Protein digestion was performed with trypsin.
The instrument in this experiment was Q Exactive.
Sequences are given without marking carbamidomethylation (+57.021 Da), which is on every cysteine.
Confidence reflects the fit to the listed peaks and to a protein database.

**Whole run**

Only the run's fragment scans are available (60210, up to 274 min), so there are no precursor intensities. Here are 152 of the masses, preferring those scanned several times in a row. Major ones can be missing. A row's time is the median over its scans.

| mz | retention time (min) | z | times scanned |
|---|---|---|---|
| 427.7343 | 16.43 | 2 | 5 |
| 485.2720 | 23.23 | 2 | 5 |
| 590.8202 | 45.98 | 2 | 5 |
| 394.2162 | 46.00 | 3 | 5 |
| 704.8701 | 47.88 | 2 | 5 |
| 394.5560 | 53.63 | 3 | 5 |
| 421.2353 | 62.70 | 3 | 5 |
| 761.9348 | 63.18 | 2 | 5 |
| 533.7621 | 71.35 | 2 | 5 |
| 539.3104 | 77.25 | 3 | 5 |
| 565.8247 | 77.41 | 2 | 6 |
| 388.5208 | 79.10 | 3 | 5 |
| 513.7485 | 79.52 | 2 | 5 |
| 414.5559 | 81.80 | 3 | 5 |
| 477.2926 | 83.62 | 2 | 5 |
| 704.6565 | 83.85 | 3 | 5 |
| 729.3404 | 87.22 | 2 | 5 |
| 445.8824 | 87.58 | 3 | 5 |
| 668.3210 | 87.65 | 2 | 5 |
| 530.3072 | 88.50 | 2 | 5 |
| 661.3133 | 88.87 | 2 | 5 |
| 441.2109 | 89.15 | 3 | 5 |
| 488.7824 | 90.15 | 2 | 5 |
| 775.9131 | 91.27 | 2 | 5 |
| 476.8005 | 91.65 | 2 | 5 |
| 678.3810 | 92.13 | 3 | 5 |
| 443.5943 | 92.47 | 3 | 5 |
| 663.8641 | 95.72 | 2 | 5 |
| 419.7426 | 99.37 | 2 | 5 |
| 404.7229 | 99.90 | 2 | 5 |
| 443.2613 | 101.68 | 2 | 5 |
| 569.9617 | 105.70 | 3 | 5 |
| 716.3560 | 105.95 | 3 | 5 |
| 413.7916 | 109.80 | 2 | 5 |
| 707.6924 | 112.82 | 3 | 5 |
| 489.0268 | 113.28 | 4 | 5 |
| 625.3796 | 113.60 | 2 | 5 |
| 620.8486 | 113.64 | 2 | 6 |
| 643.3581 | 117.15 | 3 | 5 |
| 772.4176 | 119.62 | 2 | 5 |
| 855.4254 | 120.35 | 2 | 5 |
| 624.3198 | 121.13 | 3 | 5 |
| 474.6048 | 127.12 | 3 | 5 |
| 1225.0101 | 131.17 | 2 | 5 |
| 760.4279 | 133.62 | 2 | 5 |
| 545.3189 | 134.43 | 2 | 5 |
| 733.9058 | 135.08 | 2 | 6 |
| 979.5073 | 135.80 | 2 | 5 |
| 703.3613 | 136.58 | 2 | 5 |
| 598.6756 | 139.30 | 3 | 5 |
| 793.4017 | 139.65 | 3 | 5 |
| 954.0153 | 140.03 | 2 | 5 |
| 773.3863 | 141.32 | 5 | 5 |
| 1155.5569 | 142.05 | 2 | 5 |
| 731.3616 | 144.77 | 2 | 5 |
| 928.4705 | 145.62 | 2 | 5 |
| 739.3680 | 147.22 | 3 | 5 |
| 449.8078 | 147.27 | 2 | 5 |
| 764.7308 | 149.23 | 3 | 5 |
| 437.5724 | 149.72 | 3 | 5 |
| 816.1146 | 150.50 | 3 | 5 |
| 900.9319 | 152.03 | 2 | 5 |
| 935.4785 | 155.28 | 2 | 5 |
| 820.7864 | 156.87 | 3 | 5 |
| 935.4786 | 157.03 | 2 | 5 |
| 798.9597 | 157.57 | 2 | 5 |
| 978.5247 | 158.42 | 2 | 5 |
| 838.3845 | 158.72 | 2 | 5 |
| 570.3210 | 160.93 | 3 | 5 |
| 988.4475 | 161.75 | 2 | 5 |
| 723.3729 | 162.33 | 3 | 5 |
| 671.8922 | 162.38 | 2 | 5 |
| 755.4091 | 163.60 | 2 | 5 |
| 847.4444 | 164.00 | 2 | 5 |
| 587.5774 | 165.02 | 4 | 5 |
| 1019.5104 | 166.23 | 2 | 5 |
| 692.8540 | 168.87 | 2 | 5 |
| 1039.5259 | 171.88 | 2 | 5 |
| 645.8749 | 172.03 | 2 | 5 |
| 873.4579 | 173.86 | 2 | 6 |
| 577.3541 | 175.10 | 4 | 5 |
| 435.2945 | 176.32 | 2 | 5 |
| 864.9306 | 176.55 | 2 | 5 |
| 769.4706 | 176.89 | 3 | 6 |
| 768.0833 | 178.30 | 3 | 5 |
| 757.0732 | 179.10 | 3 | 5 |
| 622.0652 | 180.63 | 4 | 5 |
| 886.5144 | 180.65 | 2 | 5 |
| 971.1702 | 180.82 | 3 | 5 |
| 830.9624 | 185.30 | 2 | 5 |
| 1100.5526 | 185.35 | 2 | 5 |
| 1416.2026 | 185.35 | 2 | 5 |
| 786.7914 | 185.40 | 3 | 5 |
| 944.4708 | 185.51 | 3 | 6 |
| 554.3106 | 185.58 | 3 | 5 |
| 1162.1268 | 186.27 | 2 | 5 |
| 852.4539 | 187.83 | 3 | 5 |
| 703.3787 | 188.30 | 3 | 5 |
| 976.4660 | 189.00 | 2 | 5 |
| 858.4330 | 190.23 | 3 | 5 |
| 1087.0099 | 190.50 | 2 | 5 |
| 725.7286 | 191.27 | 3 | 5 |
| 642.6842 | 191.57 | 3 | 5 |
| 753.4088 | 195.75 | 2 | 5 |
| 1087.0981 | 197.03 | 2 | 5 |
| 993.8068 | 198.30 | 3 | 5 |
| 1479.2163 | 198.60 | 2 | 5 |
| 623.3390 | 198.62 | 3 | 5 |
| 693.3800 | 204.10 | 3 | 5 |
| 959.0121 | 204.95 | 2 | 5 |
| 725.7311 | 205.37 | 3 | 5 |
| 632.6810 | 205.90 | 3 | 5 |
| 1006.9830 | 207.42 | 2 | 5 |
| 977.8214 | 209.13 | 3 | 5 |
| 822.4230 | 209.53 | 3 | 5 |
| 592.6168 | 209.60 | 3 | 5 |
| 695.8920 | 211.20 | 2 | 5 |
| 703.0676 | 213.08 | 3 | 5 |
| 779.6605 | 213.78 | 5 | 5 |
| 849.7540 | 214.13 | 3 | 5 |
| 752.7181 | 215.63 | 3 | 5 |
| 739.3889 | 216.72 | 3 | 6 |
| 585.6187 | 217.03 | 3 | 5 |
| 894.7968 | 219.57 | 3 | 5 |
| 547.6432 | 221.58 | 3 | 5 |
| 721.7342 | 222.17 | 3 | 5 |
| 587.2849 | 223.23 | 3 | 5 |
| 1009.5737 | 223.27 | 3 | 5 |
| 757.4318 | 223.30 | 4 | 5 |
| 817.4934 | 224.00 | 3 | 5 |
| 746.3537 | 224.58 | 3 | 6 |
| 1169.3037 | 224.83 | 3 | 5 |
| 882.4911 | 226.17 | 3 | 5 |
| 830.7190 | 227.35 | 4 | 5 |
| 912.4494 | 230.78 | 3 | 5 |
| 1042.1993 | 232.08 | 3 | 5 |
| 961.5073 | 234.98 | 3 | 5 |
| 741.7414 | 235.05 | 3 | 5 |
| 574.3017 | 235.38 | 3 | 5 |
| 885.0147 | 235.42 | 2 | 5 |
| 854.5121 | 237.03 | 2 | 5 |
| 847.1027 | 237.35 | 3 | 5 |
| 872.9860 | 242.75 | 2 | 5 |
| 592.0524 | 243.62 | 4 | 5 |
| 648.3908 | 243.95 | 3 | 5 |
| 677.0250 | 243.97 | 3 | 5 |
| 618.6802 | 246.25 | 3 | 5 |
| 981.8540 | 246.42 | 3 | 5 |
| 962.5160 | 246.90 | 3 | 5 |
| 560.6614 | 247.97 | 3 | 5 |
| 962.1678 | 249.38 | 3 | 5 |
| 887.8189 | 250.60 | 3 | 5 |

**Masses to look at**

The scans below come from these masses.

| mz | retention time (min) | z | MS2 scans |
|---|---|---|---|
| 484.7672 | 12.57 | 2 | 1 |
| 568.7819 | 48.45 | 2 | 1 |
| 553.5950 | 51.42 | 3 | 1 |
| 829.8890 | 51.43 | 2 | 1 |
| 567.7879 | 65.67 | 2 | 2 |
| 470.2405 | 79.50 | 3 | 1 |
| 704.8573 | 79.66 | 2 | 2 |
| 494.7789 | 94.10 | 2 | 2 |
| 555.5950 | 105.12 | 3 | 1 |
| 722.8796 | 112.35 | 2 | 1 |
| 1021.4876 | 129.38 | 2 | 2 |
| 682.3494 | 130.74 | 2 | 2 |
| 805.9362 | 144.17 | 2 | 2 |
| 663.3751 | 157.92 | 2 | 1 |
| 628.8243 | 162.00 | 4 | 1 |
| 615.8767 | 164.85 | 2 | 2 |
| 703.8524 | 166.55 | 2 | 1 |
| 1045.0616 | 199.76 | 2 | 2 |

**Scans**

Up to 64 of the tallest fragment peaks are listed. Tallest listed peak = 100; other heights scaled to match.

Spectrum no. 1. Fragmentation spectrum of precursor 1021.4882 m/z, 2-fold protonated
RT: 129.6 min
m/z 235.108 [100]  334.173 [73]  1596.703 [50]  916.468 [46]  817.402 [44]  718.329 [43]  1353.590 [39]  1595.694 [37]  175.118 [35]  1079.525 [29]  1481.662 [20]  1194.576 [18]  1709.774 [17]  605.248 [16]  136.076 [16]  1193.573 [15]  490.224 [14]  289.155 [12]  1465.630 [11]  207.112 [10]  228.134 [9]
Possible identities:
1. YAVLNQCNYVVLDEADR 0.99
Peak annotations: Y immonium 136.076 | y1 175.118 | a2 207.112 | LN internal 228.134 | b2 235.108 | b3 334.173 | y4 490.224 | y5 605.248 | y6 718.329 | y7 817.402 | y8 916.468 | y9 1079.525 | y10 1193.573 | y10 iso1 1194.576 | y11 1353.590 | y12 1481.662 | y13 1595.694 | y13 iso1 1596.703

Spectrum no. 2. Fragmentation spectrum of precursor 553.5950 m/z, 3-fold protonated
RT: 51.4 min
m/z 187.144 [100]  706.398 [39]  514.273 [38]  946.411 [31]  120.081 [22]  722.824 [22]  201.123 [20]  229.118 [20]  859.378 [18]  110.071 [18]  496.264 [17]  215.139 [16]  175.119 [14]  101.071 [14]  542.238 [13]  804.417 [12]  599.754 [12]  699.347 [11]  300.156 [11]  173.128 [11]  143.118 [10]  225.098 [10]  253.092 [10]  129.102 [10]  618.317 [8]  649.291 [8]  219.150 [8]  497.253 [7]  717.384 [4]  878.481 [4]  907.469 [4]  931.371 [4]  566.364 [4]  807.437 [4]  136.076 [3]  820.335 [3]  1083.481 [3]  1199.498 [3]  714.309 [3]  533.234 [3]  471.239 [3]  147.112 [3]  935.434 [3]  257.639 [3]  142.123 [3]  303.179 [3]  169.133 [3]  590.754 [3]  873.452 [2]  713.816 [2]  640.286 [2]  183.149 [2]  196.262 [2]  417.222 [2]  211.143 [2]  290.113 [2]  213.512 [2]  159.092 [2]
Possible identities:
1. TLFVDHSCGQPNGAR 0.99
Peak annotations: Q immonium 101.071 | H immonium 110.071 | F immonium 120.081 | y1 175.119 | a2 187.144 | b2 215.139 | HS internal 225.098 | DH internal 253.092 | y5++ 257.639 | y3 303.179 | y4 417.222 | y5-NH3 497.253 | y5 514.273 | y10-H2O++ 533.234 | y10++ 542.238 | y11-H2O++ 590.754 | y11++ 599.754 | y12-H2O++ 640.286 | y12++ 649.291 | y7 699.347 | y13-H2O++ 713.816 | y13-NH3++ 714.309 | y13++ 722.824 | y8 859.378 | y9 946.411 | y10 1083.481

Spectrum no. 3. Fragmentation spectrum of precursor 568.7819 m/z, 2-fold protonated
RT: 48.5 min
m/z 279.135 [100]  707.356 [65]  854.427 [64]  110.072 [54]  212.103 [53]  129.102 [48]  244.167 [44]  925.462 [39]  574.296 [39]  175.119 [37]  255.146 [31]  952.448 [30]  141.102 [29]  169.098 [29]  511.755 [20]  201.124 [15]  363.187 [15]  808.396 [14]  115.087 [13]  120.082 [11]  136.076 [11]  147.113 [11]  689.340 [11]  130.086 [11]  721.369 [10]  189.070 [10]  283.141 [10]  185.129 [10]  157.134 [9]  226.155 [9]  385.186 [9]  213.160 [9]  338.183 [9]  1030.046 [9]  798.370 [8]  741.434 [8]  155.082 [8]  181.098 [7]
Possible identities:
1. GGPAFGSTVSEK 0.99
Peak annotations: F immonium 120.082 | y1-H2O 129.102 | y1-NH3 130.086 | y1 147.113 | b3 212.103 | a4 255.146 | b4 283.141 | y3 363.187 | y10++ 511.755 | y7-H2O 689.340 | y7 707.356 | y8 854.427 | y9 925.462

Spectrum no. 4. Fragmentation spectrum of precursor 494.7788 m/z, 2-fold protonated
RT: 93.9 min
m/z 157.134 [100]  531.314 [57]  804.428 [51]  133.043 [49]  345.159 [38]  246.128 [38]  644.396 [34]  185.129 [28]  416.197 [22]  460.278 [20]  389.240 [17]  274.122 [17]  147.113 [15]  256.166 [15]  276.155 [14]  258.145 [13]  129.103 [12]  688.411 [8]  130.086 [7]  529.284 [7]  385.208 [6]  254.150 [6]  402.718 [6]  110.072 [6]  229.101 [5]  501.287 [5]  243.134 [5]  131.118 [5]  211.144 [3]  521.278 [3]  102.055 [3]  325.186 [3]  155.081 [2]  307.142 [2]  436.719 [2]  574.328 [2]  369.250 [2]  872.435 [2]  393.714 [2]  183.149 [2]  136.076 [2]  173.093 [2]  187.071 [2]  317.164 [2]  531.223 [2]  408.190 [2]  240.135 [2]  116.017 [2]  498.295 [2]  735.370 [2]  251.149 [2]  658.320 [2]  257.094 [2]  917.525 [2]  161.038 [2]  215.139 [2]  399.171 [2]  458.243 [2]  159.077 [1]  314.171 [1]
Possible identities:
1. ALCIAALEK 0.99
Peak annotations: E immonium 102.055 | y1-H2O 129.103 | y1-NH3 130.086 | C(cam) immonium 133.043 | y1 147.113 | a2 157.134 | b2 185.129 | LE-CO internal 215.139 | LE internal 243.134 | LC-CO internal 246.128 | IAA internal 256.166 | y2-H2O 258.145 | LC internal 274.122 | y2 276.155 | ALE internal 314.171 | a3 317.164 | b3 345.159 | IAAL internal 369.250 | AALE internal 385.208 | y3 389.240 | y7-H2O++ 393.714 | y7++ 402.718 | CIAA internal 416.197 | b4 458.243 | y4 460.278 | a5 501.287 | b5 529.284 | y5 531.314 | y6 644.396 | y7 804.428

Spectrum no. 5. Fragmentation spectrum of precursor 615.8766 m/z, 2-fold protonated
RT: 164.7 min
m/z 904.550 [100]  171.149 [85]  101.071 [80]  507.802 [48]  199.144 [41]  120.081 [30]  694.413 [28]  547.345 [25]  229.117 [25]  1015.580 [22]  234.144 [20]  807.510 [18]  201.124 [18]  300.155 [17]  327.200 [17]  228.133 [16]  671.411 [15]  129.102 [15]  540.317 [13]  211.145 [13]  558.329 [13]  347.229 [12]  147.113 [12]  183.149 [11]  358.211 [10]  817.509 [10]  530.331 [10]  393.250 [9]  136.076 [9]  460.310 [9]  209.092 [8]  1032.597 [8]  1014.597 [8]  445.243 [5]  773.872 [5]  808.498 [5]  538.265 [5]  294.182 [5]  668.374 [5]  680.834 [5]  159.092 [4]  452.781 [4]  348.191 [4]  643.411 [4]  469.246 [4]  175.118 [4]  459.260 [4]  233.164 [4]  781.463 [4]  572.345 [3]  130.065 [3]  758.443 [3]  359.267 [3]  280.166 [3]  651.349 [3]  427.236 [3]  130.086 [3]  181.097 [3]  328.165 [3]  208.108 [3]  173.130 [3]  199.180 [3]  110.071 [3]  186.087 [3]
Possible identities:
1. VVQPLFSLLSK 0.99
Peak annotations: Q immonium 101.071 | F immonium 120.081 | y1-H2O 129.102 | y1-NH3 130.086 | y1 147.113 | a2 171.149 | SL-CO internal 173.130 | PL-CO internal 183.149 | b2 199.144 | SL internal 201.124 | PL internal 211.145 | VQ internal 228.133 | y2 234.144 | b3 327.200 | y3 347.229 | LFS internal 348.191 | PLF internal 358.211 | PLFS internal 445.243 | y8++ 452.781 | y4 460.310 | y9-H2O++ 507.802 | y5 547.345 | PLFSL internal 558.329 | PLFSLL internal 671.411 | y6 694.413 | y8 904.550 | y9-H2O 1014.597 | y9-NH3 1015.580

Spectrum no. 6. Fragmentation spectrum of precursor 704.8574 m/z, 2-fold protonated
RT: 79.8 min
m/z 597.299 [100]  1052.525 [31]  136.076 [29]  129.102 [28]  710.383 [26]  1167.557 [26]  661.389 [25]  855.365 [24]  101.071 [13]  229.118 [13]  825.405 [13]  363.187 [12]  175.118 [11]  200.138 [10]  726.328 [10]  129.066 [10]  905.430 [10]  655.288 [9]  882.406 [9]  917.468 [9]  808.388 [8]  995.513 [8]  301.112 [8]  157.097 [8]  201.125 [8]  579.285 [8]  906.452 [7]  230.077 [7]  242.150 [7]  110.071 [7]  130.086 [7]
Possible identities: no reliable match

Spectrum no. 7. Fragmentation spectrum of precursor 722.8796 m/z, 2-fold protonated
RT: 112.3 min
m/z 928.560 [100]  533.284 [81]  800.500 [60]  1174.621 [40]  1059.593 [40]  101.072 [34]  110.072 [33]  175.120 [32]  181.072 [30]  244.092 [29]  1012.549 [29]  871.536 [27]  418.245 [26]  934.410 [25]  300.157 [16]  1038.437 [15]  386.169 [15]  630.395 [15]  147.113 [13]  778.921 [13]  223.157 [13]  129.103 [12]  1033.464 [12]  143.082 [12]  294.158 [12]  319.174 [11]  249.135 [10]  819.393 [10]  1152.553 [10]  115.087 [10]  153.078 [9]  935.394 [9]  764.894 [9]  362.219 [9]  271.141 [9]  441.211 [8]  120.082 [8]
Possible identities:
1. AAQDMGAGLLVVGSR 0.99
Peak annotations: Q immonium 101.072 | a2 115.087 | b2 143.082 | y1 175.120 | QD internal 244.092 | b3 271.141 | y3 319.174 | b4 386.169 | y4 418.245 | y6 630.395 | y8 800.500 | y9 871.536 | y10 928.560 | y11 1059.593 | y12 1174.621

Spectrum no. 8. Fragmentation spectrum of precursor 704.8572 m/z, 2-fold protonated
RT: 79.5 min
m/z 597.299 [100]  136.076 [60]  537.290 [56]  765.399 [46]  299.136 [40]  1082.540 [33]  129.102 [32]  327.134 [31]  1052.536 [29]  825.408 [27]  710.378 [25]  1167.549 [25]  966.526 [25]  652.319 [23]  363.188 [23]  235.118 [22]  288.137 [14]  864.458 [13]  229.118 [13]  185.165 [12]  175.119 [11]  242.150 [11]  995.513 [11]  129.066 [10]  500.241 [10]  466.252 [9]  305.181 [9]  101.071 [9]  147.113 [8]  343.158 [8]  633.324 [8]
Possible identities: not identified

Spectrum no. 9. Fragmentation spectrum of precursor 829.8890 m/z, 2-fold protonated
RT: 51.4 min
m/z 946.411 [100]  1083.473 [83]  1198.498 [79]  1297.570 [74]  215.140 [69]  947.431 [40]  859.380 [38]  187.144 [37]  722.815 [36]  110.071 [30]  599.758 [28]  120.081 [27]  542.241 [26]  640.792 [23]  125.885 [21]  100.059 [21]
The same neutral mass as scan 2, at another charge and at about the same time. Recurring here: scan 2's b2, y8, y9, y10, y10++, y11++ and y13++.
Possible identities:
1. TLFVDHSCGQPNGAR 0.90
Peak annotations: H immonium 110.071 | F immonium 120.081 | a2 187.144 | b2 215.140 | y10++ 542.241 | y11++ 599.758 | y13++ 722.815 | y8 859.380 | y9 946.411 | y10 1083.473 | y11 1198.498 | y12 1297.570

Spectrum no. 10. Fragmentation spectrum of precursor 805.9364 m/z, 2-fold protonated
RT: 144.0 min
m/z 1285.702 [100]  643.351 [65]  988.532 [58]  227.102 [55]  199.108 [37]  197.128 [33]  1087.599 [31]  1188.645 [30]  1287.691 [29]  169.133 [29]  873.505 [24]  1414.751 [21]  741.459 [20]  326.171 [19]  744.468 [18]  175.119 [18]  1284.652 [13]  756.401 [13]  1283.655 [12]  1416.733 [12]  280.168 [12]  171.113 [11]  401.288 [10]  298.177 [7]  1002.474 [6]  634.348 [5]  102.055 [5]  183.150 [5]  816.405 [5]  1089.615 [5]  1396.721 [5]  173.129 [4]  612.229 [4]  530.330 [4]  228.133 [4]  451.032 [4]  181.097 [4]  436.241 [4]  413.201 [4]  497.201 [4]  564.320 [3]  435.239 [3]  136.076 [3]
Possible identities:
1. VPEPTVDETIEILR 0.99
Peak annotations: E immonium 102.055 | a2 169.133 | PT-CO internal 171.113 | y1 175.119 | PT-H2O internal 181.097 | b2 197.128 | PT internal 199.108 | PE internal 227.102 | a3 298.177 | b3 326.171 | y3 401.288 | PTVD internal 413.201 | y4 530.330 | y11-H2O++ 634.348 | y11++ 643.351 | y6 744.468 | y13++ 756.401 | y7 873.505 | y8 988.532 | y9 1087.599 | y10 1188.645 | y11 1285.702 | y12-H2O 1396.721 | y12 1414.751

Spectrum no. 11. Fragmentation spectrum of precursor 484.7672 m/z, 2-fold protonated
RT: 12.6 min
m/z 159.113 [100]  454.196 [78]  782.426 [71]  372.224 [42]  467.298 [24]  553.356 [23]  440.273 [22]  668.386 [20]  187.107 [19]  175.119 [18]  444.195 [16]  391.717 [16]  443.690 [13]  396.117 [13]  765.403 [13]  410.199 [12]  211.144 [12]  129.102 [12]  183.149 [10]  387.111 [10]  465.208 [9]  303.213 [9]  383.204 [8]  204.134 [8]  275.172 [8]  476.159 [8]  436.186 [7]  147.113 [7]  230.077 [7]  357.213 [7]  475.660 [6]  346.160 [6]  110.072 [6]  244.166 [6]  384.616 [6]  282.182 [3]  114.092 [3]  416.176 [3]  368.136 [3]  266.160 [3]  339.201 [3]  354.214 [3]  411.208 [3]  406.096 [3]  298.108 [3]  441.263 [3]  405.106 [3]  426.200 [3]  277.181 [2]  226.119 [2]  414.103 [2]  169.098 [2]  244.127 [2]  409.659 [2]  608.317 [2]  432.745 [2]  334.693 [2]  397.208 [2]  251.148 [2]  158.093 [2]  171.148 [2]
Possible identities:
1. SVNDIHKR 0.99
Peak annotations: H immonium 110.072 | y1-NH3 158.093 | a2 159.113 | b2-H2O 169.098 | y1 175.119 | b2 187.107 | ND internal 230.077 | IH internal 251.148 | HK internal 266.160 | y4++ 277.181 | y2 303.213 | y5++ 334.693 | y6-NH3++ 383.204 | y6++ 391.717 | b4 416.176 | y3 440.273 | y4 553.356 | y5 668.386 | y6-NH3 765.403 | y6 782.426

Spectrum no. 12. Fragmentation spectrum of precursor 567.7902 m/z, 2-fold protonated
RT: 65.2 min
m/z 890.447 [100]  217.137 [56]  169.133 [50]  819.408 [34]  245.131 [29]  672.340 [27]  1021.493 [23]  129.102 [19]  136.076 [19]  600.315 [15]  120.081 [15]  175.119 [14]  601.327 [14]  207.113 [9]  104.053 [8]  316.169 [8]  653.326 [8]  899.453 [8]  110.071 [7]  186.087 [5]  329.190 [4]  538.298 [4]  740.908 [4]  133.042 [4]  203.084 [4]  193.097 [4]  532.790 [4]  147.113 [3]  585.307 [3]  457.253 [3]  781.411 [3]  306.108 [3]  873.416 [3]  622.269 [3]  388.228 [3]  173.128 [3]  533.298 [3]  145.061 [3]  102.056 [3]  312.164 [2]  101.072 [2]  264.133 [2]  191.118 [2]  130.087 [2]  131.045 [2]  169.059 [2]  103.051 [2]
Possible identities:
1. IMAFSQQGPR 0.99
Peak annotations: Q immonium 101.072 | M immonium 104.053 | F immonium 120.081 | y1 175.119 | QG internal 186.087 | MA internal 203.084 | a2 217.137 | b2 245.131 | y3-NH3 312.164 | b3 316.169 | y3 329.190 | y4 457.253 | y5 585.307 | y6 672.340 | y7 819.408 | y8-NH3 873.416 | y8 890.447 | y9 1021.493

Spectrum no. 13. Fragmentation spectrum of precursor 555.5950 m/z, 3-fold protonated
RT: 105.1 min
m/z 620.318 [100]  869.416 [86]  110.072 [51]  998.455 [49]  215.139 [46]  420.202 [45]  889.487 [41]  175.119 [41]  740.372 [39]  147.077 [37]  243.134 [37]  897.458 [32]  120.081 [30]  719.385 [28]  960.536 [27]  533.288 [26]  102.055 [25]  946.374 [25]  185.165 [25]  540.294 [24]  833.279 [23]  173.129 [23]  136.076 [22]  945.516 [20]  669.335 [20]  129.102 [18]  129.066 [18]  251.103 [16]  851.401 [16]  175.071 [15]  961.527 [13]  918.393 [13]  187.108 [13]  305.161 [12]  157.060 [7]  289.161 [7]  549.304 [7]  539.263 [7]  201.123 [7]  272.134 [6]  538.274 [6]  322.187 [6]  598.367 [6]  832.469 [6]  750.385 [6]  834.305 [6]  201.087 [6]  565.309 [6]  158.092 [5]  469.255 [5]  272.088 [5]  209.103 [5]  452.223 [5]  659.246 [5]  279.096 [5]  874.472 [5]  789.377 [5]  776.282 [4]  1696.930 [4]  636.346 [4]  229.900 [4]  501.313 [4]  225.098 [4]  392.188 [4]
Possible identities:
1. SSDYDHAGLVSLMNR 0.99
Peak annotations: H immonium 110.072 | AG internal 129.066 | Y immonium 136.076 | a2 147.077 | b2-H2O 157.060 | y1-NH3 158.092 | SL-CO internal 173.129 | b2 175.071 | y1 175.119 | VS internal 187.108 | SL internal 201.123 | HA internal 209.103 | DY-CO internal 251.103 | b3-H2O 272.088 | y2-NH3 272.134 | DY internal 279.096 | y2 289.161 | y3 420.202 | y4 533.288 | y10-H2O++ 540.294 | y10++ 549.304 | y5 620.318 | y6 719.385 | b7 776.282 | y14++ 789.377 | y7 832.469 | y8 889.487 | y9 960.536

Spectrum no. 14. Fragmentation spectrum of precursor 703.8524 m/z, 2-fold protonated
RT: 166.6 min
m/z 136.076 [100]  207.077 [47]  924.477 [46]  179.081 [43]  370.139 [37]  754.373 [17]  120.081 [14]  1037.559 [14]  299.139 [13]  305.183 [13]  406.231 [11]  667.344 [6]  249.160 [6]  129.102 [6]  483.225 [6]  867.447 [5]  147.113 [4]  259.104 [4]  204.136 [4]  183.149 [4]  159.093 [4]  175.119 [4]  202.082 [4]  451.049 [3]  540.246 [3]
Possible identities:
1. (carb)-YYLGLSNFTTGK 0.85
Peak annotations: F immonium 120.081 | y1-H2O 129.102 | Y immonium 136.076 | y1 147.113 | a1 179.081 | SN internal 202.082 | y2 204.136 | b1 207.077 | y3 305.183 | b2 370.139 | y4 406.231 | b3 483.225 | b4 540.246 | y6 667.344 | y7 754.373 | y8 867.447 | y9 924.477 | y10 1037.559

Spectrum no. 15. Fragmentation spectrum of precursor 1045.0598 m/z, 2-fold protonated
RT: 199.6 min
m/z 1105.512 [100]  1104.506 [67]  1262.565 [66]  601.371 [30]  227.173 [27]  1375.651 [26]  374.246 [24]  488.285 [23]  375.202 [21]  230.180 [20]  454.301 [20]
Possible identities:
1. IIFLNLISAPE(me)GIQCVCK 0.35
Peak annotations: b2 227.173 | b3 374.246 | LNLI internal 454.301 | b5 601.371 | y9 1104.506 | y11 1262.565 | y12 1375.651

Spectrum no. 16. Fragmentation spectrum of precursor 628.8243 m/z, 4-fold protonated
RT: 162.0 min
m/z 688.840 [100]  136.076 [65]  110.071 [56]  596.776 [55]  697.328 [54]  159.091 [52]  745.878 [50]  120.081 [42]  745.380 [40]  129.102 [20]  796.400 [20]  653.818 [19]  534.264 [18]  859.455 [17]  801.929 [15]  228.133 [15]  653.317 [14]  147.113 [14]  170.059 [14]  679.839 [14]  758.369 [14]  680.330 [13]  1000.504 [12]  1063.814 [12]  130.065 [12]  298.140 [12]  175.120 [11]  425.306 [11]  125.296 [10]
Possible identities:
1. LNFHTGNVGDHIALLNVYNSWK 0.90
Peak annotations: H immonium 110.071 | F immonium 120.081 | y1-H2O 129.102 | Y immonium 136.076 | y1 147.113 | W immonium 159.091 | b2 228.133 | y4 534.264 | b11++ 596.776 | b12++ 653.317 | b12++ iso1 653.818 | b13-H2O++ 679.839 | b13-NH3++ 680.330 | b13++ 688.840 | y5 697.328 | b14++ 745.380 | b14++ iso1 745.878 | y6 796.400 | b15++ 801.929

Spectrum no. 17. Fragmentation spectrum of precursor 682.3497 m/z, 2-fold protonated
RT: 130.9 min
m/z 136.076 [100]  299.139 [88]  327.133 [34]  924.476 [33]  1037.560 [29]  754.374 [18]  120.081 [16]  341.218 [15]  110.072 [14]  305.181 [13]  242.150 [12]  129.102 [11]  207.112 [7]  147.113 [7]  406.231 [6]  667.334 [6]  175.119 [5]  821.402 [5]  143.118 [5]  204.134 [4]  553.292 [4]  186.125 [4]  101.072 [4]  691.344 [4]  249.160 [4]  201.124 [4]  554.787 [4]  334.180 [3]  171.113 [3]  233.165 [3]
Against scan 14, the neutral mass is about 43.01 Da lighter. Shared peaks include scan 14's y1, y2, y3, y4, y6, y7, y9 and y10. Shifted by that mass: scan 14's b2 to 327.133.
Possible identities:
1. YYLGLSNFTTGK 0.99
Peak annotations: F immonium 120.081 | y1-H2O 129.102 | Y immonium 136.076 | LG-CO internal 143.118 | y1 147.113 | LG internal 171.113 | y2-H2O 186.125 | LS internal 201.124 | y2 204.134 | a2 299.139 | y3 305.181 | b2 327.133 | y4 406.231 | y5 553.292 | y6 667.334 | y7 754.374 | y9 924.476 | y10 1037.560

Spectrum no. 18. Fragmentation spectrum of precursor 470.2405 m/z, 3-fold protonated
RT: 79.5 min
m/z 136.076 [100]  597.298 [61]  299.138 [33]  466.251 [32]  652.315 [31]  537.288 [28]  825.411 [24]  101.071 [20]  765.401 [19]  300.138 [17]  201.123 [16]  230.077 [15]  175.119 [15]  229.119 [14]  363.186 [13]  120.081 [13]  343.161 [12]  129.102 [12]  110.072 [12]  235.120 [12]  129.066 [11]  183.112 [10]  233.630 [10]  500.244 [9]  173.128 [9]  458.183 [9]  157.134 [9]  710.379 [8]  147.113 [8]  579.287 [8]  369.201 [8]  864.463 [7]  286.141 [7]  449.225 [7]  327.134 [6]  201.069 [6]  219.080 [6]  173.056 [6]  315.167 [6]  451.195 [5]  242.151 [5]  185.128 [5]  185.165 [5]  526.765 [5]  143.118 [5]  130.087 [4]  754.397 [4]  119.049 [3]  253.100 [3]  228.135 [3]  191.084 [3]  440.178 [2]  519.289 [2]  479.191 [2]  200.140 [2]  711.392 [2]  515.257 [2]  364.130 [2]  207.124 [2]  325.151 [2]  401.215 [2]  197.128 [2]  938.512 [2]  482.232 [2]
Possible identities: not identified

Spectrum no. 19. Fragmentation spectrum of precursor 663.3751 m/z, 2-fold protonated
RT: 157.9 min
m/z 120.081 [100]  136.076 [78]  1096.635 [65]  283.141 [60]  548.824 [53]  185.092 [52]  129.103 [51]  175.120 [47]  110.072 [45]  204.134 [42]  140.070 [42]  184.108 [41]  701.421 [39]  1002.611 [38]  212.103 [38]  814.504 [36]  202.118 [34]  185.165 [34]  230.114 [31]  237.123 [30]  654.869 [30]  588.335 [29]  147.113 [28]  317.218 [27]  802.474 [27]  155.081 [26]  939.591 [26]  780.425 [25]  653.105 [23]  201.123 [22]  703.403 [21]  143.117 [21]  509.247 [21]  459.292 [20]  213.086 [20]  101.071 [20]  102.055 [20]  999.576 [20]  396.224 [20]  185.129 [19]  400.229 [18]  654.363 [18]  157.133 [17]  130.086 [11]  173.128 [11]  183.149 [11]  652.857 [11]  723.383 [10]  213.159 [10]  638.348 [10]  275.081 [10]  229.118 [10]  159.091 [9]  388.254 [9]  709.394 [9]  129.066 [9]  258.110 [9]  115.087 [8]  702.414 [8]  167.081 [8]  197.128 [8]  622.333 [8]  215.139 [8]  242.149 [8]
Possible identities:
1. QTPGQLLEAALGK 0.98
Peak annotations: a1 101.071 | E immonium 102.055 | y1-H2O 129.103 | y1-NH3 130.086 | y1 147.113 | a2 202.118 | y2 204.134 | b2-H2O 212.103 | b2-NH3 213.086 | b2 230.114 | ALG internal 242.149 | PGQ internal 283.141 | y3 317.218 | y4 388.254 | PGQL internal 396.224 | y5 459.292 | y11++ 548.824 | y6 588.335 | PGQLLE internal 638.348 | p-H2O++ 654.363 | p-NH3++ 654.869 | y7 701.421 | y8 814.504 | y10 999.576 | y11 1096.635

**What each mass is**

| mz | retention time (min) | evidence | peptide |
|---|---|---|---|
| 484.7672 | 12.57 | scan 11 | SVNDIHKR |
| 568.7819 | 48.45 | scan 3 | GGPAFGSTVSEK |
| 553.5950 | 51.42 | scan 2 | TLFVDHSCGQPNGAR |
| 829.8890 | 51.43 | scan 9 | TLFVDHSCGQPNGAR |
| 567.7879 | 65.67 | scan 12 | IMAFSQQGPR |
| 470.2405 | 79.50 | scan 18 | not assigned |
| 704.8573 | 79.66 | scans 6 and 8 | not assigned |
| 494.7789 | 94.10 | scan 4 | ALCIAALEK |
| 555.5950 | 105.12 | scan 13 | SSDYDHAGLVSLMNR |
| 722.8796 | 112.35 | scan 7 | AAQDMGAGLLVVGSR |
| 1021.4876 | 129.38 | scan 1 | YAVLNQCNYVVLDEADR |
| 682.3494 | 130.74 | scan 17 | YYLGLSNFTTGK |
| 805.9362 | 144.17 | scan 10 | VPEPTVDETIEILR |
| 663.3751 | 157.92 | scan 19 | QTPGQLLEAALGK |
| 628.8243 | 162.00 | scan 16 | LNFHTGNVGDHIALLNVYNSWK |
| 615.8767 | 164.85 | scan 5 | VVQPLFSLLSK |
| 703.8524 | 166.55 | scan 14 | (carb)-YYLGLSNFTTGK |
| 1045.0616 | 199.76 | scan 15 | IIFLNLISAPE(me)GIQCVCK (only a guess) |